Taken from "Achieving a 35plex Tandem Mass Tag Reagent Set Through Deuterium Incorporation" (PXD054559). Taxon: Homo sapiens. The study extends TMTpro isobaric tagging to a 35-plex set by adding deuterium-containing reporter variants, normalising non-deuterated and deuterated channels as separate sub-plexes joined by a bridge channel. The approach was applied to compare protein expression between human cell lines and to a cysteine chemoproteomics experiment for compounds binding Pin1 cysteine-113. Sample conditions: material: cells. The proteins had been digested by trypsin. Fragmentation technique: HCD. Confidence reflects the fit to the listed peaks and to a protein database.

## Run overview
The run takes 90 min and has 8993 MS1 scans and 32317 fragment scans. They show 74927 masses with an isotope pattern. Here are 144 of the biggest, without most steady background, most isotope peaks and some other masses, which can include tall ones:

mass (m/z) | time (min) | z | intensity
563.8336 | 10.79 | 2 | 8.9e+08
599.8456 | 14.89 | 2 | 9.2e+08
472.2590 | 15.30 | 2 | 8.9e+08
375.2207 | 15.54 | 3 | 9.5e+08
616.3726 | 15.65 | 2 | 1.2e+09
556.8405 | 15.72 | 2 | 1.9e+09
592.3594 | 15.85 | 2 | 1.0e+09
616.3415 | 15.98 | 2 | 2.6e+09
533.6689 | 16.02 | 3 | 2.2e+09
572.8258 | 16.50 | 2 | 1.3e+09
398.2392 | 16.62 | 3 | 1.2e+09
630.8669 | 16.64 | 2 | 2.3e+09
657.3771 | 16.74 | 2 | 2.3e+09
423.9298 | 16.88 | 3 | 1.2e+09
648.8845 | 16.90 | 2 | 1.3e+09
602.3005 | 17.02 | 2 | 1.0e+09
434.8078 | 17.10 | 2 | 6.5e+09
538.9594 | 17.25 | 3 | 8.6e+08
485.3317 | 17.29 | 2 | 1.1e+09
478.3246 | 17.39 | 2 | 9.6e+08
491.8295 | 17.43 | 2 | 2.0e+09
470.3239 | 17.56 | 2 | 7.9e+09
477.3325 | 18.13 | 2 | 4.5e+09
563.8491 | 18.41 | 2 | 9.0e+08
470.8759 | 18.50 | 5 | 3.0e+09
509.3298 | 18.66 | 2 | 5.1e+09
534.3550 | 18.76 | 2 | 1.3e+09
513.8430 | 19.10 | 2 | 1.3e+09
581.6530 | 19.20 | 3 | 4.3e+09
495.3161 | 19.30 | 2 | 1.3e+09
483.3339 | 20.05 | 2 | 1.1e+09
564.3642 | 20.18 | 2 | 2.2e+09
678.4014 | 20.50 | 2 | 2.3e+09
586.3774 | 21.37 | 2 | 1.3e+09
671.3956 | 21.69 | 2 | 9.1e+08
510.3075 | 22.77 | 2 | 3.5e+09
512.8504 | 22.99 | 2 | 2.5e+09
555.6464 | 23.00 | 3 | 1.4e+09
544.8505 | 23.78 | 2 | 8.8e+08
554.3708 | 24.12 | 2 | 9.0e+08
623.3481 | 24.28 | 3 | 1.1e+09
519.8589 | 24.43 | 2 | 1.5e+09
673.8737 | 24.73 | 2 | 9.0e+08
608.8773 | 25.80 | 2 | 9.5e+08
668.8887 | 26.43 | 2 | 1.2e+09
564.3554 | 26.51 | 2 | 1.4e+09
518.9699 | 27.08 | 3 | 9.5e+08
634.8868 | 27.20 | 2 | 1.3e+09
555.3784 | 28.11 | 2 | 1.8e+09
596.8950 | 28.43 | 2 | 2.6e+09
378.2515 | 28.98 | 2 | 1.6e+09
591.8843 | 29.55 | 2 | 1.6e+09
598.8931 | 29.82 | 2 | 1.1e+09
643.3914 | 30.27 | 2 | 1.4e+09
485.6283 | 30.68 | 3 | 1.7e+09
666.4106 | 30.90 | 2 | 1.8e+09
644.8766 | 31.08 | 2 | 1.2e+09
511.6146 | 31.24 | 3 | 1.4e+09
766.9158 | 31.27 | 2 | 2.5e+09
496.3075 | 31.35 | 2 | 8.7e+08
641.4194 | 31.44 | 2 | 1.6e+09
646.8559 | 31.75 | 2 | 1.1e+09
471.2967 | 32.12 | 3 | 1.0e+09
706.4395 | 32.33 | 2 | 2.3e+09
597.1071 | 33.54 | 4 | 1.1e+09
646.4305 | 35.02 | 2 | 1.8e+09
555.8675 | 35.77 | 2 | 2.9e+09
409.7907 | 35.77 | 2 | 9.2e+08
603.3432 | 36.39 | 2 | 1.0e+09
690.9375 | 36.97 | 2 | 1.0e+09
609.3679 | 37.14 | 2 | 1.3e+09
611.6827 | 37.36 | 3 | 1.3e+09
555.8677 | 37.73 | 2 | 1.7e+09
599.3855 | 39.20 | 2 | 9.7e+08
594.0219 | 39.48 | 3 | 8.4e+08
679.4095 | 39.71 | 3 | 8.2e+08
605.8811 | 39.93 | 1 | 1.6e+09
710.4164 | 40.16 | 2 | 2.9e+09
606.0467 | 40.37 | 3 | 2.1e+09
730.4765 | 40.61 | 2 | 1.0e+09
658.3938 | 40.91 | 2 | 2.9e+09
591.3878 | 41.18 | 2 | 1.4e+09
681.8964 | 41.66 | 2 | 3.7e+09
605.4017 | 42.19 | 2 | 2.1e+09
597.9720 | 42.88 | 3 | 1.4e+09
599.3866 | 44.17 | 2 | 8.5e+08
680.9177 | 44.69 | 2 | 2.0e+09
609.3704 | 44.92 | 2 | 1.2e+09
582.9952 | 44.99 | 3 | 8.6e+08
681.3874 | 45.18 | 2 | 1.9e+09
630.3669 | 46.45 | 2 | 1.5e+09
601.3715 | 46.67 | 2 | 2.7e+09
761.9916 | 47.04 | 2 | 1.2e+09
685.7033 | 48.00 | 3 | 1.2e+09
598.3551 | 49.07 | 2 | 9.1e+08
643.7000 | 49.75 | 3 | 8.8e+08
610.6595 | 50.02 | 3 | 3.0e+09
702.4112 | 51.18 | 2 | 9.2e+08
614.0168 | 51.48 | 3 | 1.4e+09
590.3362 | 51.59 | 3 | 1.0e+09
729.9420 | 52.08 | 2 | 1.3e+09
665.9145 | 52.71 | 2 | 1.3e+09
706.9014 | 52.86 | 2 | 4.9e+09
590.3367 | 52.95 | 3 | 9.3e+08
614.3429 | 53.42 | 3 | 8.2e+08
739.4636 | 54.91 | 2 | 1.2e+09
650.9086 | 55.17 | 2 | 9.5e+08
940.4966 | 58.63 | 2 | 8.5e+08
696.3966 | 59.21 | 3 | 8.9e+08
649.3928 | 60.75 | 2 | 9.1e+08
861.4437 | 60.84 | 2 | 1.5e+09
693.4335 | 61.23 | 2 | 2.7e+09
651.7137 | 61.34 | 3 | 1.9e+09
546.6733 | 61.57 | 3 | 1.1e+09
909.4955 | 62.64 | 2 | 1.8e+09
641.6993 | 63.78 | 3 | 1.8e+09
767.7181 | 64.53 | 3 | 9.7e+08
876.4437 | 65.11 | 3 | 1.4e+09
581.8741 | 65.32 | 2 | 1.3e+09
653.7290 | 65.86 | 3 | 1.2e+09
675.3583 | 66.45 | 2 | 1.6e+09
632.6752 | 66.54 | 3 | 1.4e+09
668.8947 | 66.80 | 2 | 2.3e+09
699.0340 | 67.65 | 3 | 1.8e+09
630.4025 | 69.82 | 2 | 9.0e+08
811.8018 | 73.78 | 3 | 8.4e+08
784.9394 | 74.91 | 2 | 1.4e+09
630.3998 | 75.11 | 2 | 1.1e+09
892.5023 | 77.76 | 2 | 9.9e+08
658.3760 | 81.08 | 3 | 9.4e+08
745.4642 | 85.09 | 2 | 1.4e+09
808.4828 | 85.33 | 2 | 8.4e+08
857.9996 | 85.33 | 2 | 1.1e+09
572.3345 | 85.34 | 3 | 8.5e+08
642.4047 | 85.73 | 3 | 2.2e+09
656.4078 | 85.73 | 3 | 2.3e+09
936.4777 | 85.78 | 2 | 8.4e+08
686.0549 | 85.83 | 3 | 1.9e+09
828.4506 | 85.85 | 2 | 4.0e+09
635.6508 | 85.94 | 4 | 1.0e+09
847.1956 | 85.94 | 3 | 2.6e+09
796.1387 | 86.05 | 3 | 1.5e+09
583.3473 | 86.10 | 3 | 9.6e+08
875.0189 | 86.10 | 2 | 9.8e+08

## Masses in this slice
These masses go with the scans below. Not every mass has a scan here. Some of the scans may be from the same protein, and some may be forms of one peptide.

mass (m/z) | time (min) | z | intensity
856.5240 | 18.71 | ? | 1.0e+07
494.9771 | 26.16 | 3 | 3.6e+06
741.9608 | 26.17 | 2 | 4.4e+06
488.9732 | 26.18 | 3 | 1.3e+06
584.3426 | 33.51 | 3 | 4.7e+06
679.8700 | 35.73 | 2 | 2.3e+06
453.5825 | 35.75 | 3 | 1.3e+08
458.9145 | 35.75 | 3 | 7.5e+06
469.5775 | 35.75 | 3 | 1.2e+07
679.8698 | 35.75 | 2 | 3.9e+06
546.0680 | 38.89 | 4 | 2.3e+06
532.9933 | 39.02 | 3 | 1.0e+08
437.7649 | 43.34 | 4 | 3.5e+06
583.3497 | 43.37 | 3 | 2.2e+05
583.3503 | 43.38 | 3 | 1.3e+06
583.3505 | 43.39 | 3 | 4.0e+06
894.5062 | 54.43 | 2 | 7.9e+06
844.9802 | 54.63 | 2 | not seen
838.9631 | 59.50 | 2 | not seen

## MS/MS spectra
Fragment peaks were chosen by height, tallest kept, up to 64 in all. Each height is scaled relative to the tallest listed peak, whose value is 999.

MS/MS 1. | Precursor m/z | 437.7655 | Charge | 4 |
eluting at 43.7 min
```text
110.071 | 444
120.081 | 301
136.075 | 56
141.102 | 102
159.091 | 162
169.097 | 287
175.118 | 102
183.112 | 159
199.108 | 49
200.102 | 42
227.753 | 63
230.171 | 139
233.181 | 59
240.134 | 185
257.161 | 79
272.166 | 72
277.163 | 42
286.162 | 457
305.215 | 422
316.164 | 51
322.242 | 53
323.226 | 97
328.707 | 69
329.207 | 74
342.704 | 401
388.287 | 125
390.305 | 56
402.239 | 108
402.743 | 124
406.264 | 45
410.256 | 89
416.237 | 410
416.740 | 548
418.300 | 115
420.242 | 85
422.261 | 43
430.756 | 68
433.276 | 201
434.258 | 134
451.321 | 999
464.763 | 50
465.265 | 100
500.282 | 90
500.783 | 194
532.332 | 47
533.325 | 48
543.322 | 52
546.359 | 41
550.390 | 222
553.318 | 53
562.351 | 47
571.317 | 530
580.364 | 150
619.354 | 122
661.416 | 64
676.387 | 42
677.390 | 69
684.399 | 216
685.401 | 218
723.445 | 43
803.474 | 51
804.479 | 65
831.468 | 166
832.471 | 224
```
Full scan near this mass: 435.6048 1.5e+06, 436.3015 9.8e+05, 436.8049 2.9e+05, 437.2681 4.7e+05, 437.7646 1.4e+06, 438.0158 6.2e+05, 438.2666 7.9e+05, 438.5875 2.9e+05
Peptide call: [TMTpro]-EHLFPAAQVK[TMTpro]
Match confidence: almost certain, 99%
Runners-up: -
Peak labels:
- 451.321: y1
- 550.390: y2
- 434.258: b1
- 571.317: b2
- 286.162: b2^2+
- 684.399: b3
- 342.704: b3^2+
- 831.468: b4
- 416.237: b4^2+
- 464.763: b5^2+
- 500.282: b6^2+
- 661.416: y3-NH3
- 406.264: a1
- 543.322: a2
- 803.474: a4
- 141.102: int PA-CO
- 169.097: int PA
- 200.102: int AQ
- 240.134: int PAA
- 316.164: int FPA
- 110.071: imm H
- 120.081: imm F
- 305.215: tag ion

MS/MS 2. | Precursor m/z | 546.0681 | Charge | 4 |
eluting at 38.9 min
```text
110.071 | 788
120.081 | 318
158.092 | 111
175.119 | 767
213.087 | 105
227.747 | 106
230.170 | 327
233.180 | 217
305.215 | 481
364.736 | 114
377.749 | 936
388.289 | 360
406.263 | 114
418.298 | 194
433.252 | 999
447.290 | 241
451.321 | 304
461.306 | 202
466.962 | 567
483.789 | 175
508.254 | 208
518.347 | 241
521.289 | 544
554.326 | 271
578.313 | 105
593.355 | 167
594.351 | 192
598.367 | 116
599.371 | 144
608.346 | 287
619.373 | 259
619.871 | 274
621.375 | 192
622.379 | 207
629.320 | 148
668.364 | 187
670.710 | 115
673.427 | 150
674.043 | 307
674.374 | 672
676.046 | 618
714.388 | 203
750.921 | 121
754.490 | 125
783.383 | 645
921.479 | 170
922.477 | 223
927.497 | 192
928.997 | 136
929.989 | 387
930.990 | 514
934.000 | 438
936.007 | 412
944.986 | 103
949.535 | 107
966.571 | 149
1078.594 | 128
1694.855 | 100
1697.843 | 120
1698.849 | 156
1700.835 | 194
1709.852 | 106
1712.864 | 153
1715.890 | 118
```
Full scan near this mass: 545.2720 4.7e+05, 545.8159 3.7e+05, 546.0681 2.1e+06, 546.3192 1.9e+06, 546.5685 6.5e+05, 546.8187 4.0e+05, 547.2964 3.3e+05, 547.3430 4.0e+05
Peptide call: [TMTpro]-TDFDK[TMTpro]PDFK[TMTpro]R
Match confidence: almost certain, 99%
Runners-up: -
Peak labels:
- 175.119: y1
- 754.490: y3
- 377.749: y3^2+
- 966.571: y5
- 483.789: y5^2+
- 466.962: y6^3+
- 554.326: y8^3+
- 406.263: b1
- 521.289: b2
- 668.364: b3
- 783.383: b4
- 608.346: b5^2+
- 714.388: b7^2+
- 158.092: y1-NH3
- 949.535: y5-NH3
- 120.081: imm F
- 305.215: tag ion

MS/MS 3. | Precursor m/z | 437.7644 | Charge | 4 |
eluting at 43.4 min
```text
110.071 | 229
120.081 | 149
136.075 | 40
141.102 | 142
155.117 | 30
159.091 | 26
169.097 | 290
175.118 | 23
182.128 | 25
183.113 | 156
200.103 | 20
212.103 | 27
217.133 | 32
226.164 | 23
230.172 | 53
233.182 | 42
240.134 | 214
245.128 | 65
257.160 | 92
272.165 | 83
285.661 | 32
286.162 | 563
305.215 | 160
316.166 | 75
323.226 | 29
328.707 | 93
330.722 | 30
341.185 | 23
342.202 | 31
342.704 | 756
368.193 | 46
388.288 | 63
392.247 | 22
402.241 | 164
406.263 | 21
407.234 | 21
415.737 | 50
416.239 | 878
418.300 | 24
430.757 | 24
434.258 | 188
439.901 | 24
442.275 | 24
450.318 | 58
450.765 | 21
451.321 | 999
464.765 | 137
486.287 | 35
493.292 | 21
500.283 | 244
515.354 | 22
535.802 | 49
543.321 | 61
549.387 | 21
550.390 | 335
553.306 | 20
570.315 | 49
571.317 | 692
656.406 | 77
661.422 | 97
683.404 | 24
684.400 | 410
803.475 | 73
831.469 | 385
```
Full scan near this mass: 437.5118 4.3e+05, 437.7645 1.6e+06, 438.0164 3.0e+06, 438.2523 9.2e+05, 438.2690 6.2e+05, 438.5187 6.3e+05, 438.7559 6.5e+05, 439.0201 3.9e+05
Same precursor as scan 1 and at about the same time. Shared peaks include scan 1's b3, b3^2+, b4, b4^2+, b5^2+, b6^2+, y1 and y2.
Peptide call: [TMTpro]-EHLFPAAQVK[TMTpro]
Match confidence: almost certain, 99%
Runners-up: -
Peak labels:
- 451.321: y1
- 226.164: y1^2+
- 550.390: y2
- 434.258: b1
- 571.317: b2
- 286.162: b2^2+
- 684.400: b3
- 342.704: b3^2+
- 831.469: b4
- 416.239: b4^2+
- 464.765: b5^2+
- 500.283: b6^2+
- 535.802: b7^2+
- 661.422: y3-NH3
- 553.306: b2-H2O
- 407.234: b4-H2O^2+
- 406.263: a1
- 543.321: a2
- 656.406: a3
- 803.475: a4
- 141.102: int PA-CO
- 169.097: int PA
- 200.103: int AQ
- 217.133: int FP-CO
- 240.134: int PAA
- 245.128: int FP
- 316.166: int FPA
- 368.193: int PAAQ
- 110.071: imm H
- 120.081: imm F
- 305.215: tag ion

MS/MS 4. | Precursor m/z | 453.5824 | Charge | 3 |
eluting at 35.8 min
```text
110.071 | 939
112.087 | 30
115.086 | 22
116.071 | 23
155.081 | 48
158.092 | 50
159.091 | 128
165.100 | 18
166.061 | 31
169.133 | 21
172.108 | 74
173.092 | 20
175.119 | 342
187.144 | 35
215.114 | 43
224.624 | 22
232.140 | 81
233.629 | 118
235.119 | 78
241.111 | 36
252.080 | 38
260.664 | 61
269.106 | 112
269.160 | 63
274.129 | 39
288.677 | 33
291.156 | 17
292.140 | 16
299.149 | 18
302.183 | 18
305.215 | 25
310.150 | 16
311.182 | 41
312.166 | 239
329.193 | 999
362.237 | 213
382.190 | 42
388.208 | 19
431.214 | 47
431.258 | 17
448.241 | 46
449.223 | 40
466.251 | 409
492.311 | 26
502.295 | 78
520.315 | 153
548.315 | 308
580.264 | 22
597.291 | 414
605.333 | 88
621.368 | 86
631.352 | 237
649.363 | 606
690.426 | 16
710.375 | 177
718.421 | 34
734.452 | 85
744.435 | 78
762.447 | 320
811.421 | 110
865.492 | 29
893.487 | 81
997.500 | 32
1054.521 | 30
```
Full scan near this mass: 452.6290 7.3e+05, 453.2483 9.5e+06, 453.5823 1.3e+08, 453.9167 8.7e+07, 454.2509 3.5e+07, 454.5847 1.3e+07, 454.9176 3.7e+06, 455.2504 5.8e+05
Peptide call: [TMTpro]-GWTLMHPGR
Match confidence: almost certain, 99%
Runners-up: -
Peak labels:
- 175.119: y1
- 232.140: y2
- 329.193: y3
- 165.100: y3^2+
- 466.251: y4
- 233.629: y4^2+
- 597.291: y5
- 299.149: y5^2+
- 710.375: y6
- 811.421: y7
- 997.500: y8
- 362.237: b1
- 548.315: b2
- 649.363: b3
- 762.447: b4
- 893.487: b5
- 158.092: y1-NH3
- 215.114: y2-NH3
- 311.182: y3-H2O
- 312.166: y3-NH3
- 448.241: y4-H2O
- 449.223: y4-NH3
- 580.264: y5-NH3
- 631.352: b3-H2O
- 744.435: b4-H2O
- 520.315: a2
- 621.368: a3
- 734.452: a4
- 865.492: a5
- 155.081: int PG
- 235.119: int HP
- 241.111: int MH-CO
- 269.106: int MH
- 292.140: int HPG
- 382.190: int LMH
- 110.071: imm H
- 112.087: imm R-NH3
- 159.091: imm W
- 305.215: tag ion

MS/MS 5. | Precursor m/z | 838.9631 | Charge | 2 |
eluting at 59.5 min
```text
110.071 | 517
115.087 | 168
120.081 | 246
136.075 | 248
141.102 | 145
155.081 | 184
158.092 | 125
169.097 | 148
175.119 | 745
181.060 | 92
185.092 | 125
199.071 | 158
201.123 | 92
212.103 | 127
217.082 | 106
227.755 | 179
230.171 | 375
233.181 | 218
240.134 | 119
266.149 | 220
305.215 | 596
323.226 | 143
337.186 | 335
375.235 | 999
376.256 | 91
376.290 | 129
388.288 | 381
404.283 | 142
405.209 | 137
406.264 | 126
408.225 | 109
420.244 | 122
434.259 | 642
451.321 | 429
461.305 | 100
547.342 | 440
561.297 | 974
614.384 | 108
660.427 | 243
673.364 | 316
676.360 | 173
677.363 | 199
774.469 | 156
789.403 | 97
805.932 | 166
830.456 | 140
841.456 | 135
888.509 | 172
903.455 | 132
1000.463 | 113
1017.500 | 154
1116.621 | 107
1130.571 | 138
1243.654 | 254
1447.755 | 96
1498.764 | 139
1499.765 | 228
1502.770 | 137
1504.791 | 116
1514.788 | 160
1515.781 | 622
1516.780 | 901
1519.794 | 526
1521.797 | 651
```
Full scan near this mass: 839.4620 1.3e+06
Peptide call: [TMTpro]-ELINNLDADSLR
Match confidence: almost certain, 99%
Runners-up: -
Peak labels:
- 175.119: y1
- 375.235: y3
- 561.297: y5
- 789.403: y7
- 903.455: y8
- 1017.500: y9
- 1130.571: y10
- 1243.654: y11
- 434.259: b1
- 547.342: b2
- 660.427: b3
- 774.469: b4
- 888.509: b5
- 1116.621: b7
- 158.092: y1-NH3
- 1000.463: y9-NH3
- 406.264: a1
- 830.456: precursor-NH3^2+
- 305.215: tag ion

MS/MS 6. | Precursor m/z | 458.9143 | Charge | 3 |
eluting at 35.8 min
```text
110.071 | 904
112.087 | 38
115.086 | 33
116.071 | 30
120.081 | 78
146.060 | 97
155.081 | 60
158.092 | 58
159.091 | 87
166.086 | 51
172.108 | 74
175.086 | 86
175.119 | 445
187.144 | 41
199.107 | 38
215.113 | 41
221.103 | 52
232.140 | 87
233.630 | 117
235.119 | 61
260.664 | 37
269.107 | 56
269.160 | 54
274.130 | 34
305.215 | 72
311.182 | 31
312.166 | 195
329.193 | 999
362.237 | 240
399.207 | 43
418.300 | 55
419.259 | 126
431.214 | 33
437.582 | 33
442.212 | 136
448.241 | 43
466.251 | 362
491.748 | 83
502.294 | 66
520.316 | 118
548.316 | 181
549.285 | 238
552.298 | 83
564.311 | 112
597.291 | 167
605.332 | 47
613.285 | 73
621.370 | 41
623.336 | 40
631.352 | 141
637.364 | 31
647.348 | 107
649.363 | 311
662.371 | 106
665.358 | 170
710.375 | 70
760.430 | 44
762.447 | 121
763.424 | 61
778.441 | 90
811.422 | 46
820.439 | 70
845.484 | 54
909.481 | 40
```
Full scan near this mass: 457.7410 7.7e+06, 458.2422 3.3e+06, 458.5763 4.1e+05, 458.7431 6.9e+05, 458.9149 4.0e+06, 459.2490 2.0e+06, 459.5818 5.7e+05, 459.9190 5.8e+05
Compared with scan 4, this peptide measures about 16.00 Da heavier. Recurring here: that scan's y1, y2, y3, y4, y4^2+, y5, y6 and y7. Shifted by that mass: that scan's b2 to 564.311, b3 to 665.358, b4 to 778.441, b5 to 909.481.
Peptide call: [TMTpro]-GW[Oxidation]TLMHPGR
Match confidence: about even, 55%
Runners-up: [TMTpro]-GWTLM[Oxidation]HPGR, about even, 45%
Positional isomers that this scan does not fully resolve.
Peak labels, taking the likeliest candidate:
- 175.119: y1
- 232.140: y2
- 329.193: y3
- 466.251: y4
- 233.630: y4^2+
- 597.291: y5
- 710.375: y6
- 811.422: y7
- 362.237: b1
- 564.311: b2
- 665.358: b3
- 778.441: b4
- 909.481: b5
- 158.092: y1-NH3
- 215.113: y2-NH3
- 311.182: y3-H2O
- 312.166: y3-NH3
- 448.241: y4-H2O
- 647.348: b3-H2O
- 760.430: b4-H2O
- 637.364: a3
- 155.081: int PG
- 235.119: int HP
- 269.107: int MH
- 110.071: imm H
- 112.087: imm R-NH3
- 159.091: imm W
- 305.215: tag ion

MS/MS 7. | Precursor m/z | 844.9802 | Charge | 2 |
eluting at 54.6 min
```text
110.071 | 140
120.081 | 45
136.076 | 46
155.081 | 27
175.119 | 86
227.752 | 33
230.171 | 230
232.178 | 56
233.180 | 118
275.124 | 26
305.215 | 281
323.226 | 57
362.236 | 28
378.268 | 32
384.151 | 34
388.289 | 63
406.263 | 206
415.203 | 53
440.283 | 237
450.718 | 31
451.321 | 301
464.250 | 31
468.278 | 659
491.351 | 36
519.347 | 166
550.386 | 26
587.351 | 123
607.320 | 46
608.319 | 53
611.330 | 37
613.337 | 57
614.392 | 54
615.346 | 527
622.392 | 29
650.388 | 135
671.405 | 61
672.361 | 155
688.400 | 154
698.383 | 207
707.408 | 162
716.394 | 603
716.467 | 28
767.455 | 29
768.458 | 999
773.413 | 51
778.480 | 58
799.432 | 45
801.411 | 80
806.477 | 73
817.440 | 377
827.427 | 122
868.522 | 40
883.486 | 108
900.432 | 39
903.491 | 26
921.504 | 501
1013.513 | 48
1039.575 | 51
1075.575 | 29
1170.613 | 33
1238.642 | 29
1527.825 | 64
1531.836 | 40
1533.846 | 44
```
Peptide call: [TMTpro]-TLMGVDPGYK[TMTpro]
Match confidence: almost certain, 99%
Runners-up: -
Peak labels:
- 451.321: y1
- 671.405: y3
- 768.458: y4
- 883.486: y5
- 1039.575: y7
- 1170.613: y8
- 406.263: b1
- 519.347: b2
- 650.388: b3
- 707.408: b4
- 806.477: b5
- 921.504: b6
- 1075.575: b8
- 1238.642: b9
- 903.491: b6-H2O
- 378.268: a1
- 491.351: a2
- 622.392: a3
- 778.480: a5
- 136.076: imm Y
- 305.215: tag ion

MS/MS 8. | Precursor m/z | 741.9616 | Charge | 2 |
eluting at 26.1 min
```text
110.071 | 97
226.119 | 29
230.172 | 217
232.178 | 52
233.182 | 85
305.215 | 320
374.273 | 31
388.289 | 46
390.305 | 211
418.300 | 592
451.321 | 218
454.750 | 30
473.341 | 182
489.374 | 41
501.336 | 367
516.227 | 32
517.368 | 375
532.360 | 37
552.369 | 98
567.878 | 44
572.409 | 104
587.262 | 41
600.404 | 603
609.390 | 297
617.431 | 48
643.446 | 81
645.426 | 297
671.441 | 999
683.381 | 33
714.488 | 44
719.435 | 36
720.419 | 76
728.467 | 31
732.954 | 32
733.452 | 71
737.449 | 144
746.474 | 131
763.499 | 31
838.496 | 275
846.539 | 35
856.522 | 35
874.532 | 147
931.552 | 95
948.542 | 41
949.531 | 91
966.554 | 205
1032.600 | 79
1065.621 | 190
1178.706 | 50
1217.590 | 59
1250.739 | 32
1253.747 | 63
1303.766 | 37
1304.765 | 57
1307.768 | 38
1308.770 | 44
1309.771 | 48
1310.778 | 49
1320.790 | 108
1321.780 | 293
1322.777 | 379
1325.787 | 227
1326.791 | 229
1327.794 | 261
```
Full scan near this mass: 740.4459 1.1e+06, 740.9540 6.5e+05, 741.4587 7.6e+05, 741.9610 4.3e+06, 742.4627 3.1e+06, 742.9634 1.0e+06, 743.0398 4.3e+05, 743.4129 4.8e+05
Peptide call: [TMTpro]-LVQTQGTK[TMTpro]
Match confidence: almost certain, 99%
Runners-up: -
Peak labels:
- 451.321: y1
- 552.369: y2
- 609.390: y3
- 737.449: y4
- 838.496: y5
- 966.554: y6
- 1065.621: y7
- 418.300: b1
- 517.368: b2
- 645.426: b3
- 746.474: b4
- 874.532: b5
- 931.552: b6
- 1032.600: b7
- 719.435: y4-H2O
- 720.419: y4-NH3
- 948.542: y6-H2O
- 949.531: y6-NH3
- 728.467: b4-H2O
- 856.522: b5-H2O
- 390.305: a1
- 489.374: a2
- 617.431: a3
- 846.539: a5
- 732.954: precursor-H2O^2+
- 733.452: precursor-NH3^2+
- 305.215: tag ion

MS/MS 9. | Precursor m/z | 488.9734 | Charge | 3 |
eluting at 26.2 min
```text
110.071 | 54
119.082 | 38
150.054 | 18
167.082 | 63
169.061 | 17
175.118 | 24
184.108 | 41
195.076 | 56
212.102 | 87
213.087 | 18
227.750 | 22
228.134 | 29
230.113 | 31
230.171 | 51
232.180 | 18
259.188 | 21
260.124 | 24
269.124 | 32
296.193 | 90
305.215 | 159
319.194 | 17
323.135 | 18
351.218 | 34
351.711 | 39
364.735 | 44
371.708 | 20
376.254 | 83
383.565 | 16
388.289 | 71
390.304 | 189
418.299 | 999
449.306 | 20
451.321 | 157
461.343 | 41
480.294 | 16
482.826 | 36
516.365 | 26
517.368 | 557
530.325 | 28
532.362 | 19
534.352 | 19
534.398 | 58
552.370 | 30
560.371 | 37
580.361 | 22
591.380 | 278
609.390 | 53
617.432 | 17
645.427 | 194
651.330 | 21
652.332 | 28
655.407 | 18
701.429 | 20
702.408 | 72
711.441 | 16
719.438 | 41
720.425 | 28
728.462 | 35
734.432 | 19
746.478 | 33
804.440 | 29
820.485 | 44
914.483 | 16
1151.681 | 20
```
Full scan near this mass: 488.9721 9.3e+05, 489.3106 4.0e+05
Peptide call: unidentified

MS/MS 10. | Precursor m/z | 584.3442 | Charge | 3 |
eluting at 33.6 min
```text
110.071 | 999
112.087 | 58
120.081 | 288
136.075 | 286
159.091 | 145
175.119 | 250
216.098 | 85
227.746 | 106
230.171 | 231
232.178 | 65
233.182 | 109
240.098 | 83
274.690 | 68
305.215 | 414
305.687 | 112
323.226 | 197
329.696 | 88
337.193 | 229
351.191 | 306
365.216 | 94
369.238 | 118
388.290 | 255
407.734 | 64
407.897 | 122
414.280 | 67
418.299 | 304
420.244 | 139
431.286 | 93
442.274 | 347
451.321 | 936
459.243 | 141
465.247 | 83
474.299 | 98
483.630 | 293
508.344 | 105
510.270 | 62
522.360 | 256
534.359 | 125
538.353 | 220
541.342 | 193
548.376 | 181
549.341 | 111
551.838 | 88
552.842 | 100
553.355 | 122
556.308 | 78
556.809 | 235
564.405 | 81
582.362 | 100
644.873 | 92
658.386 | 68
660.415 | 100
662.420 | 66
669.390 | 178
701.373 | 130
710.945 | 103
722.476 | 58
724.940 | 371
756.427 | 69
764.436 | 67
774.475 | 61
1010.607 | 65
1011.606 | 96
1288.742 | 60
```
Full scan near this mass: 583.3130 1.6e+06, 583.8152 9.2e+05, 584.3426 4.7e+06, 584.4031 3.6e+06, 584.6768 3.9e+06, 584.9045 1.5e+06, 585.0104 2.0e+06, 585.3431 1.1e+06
Peptide call: [TMTpro]-HVC[Carbamidomethyl]IQSSLAK[TMTpro]
Match confidence: almost certain, 99%
Runners-up: -
Peak labels:
- 451.321: y1
- 522.360: y2
- 722.476: y4
- 442.274: b1
- 541.342: b2
- 701.373: b3
- 351.191: b3^2+
- 407.734: b4^2+
- 414.280: a1
- 110.071: imm H
- 305.215: tag ion

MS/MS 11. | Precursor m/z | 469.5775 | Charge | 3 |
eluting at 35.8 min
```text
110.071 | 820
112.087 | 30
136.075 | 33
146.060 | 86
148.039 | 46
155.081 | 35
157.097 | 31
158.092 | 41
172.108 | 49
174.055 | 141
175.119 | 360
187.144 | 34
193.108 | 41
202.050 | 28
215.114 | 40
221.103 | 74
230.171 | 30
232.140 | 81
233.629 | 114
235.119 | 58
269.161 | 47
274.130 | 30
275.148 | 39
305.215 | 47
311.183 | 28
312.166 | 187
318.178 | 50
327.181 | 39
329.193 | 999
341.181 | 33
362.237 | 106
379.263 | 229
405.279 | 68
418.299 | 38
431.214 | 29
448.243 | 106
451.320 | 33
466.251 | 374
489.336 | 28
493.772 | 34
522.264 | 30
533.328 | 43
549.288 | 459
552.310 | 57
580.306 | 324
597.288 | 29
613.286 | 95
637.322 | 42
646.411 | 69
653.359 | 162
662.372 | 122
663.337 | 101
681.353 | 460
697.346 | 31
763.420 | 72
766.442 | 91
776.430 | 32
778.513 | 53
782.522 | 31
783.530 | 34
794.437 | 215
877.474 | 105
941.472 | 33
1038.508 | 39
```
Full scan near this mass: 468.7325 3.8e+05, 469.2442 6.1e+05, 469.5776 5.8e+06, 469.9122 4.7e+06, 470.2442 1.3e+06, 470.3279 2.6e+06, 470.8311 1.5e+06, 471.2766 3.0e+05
Compared with scan 4, the neutral mass is about 47.99 Da heavier. The peaks in common include scan 4's b1, y1, y2, y3, y4 and y4^2+. Moved by the same mass: scan 4's b5 to 941.472.
Peptide call: [TMTpro]-GW[Dioxidation]TLM[Oxidation]HPGR
Match confidence: highly likely, 90%
Runners-up: -
Peak labels:
- 175.119: y1
- 232.140: y2
- 329.193: y3
- 466.251: y4
- 233.629: y4^2+
- 613.286: y5
- 362.237: b1
- 580.306: b2
- 681.353: b3
- 794.437: b4
- 941.472: b5
- 158.092: y1-NH3
- 215.114: y2-NH3
- 311.183: y3-H2O
- 312.166: y3-NH3
- 448.243: y4-H2O
- 549.288: y5-CH4SO
- 662.372: y6-CH4SO
- 763.420: y7-CH4SO
- 663.337: b3-H2O
- 776.430: b4-H2O
- 877.474: b5-CH4SO
- 552.310: a2
- 653.359: a3
- 766.442: a4
- 155.081: int PG
- 235.119: int HP
- 110.071: imm H
- 112.087: imm R-NH3
- 305.215: tag ion

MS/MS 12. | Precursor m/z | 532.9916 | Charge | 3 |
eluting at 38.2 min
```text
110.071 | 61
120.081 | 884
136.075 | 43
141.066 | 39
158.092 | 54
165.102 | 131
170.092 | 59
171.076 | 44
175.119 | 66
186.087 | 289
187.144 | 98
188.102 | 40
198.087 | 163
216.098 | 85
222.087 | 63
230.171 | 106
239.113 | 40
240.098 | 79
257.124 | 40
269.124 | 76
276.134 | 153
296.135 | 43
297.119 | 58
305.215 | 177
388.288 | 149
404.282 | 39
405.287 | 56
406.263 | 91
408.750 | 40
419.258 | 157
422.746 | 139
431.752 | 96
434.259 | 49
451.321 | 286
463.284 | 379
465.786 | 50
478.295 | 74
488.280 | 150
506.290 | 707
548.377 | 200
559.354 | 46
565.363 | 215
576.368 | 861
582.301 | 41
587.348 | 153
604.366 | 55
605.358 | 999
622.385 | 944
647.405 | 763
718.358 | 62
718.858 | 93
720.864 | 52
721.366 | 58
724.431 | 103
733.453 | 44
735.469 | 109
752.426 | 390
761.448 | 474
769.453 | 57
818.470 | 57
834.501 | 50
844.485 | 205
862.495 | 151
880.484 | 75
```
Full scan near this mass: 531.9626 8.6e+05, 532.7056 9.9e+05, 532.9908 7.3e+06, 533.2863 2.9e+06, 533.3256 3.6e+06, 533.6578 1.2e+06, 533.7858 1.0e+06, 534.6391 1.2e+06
Peptide call: [TMTpro]-TGIANTLGNK[TMTpro]
Match confidence: almost certain, 99%
Runners-up: -
Peak labels:
- 451.321: y1
- 565.363: y2
- 622.385: y3
- 735.469: y4
- 406.263: b1
- 463.284: b2
- 576.368: b3
- 647.405: b4
- 761.448: b5
- 862.495: b6
- 605.358: y3-NH3
- 587.348: y9-H2O^2+
- 844.485: b6-H2O
- 548.377: a3
- 733.453: a5
- 834.501: a6
- 158.092: int AN-CO
- 186.087: int AN
- 188.102: int NT-CO
- 198.087: int NT-H2O
- 216.098: int NT
- 305.215: tag ion

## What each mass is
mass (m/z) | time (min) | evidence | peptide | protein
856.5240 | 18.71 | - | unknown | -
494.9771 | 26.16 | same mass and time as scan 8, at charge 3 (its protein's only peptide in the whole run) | [TMTpro]-LVQTQGTK[TMTpro] | HELZ (rests on one peptide)
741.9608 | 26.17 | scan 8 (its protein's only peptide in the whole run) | [TMTpro]-LVQTQGTK[TMTpro] | HELZ (rests on one peptide)
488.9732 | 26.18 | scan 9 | unknown | -
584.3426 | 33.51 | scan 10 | [TMTpro]-HVC[Carbamidomethyl]IQSSLAK[TMTpro] | SRBD1
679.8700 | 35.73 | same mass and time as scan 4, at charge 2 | [TMTpro]-GWTLMHPGR | PLOD1
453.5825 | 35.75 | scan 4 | [TMTpro]-GWTLMHPGR | PLOD1
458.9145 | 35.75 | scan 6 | [TMTpro]-GW[Oxidation]TLMHPGR (site uncertain) | PLOD1
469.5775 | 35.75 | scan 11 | [TMTpro]-GW[Dioxidation]TLM[Oxidation]HPGR | PLOD1
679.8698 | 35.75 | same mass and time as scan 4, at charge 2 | [TMTpro]-GWTLMHPGR | PLOD1
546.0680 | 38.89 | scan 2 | [TMTpro]-TDFDK[TMTpro]PDFK[TMTpro]R | SRBD1
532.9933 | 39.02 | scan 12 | [TMTpro]-TGIANTLGNK[TMTpro] | INPPL1 (or a close relative)
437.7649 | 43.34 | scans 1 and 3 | [TMTpro]-EHLFPAAQVK[TMTpro] | ACADS
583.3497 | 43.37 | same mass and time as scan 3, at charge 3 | [TMTpro]-EHLFPAAQVK[TMTpro] | ACADS
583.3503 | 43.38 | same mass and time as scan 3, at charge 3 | [TMTpro]-EHLFPAAQVK[TMTpro] | ACADS
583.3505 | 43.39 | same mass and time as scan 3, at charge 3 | [TMTpro]-EHLFPAAQVK[TMTpro] | ACADS
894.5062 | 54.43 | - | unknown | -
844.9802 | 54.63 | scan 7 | [TMTpro]-TLMGVDPGYK[TMTpro] | SRBD1
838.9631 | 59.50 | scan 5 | [TMTpro]-ELINNLDADSLR | SRBD1

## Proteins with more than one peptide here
- Scans 2, 5, 7 and 10: 4 peptides of S1 RNA-binding domain-containing protein 1 (SRBD1, Q8N5C6). These scans cover residues 251-262, 395-404, 538-547 and 899-908 of its 995 residues.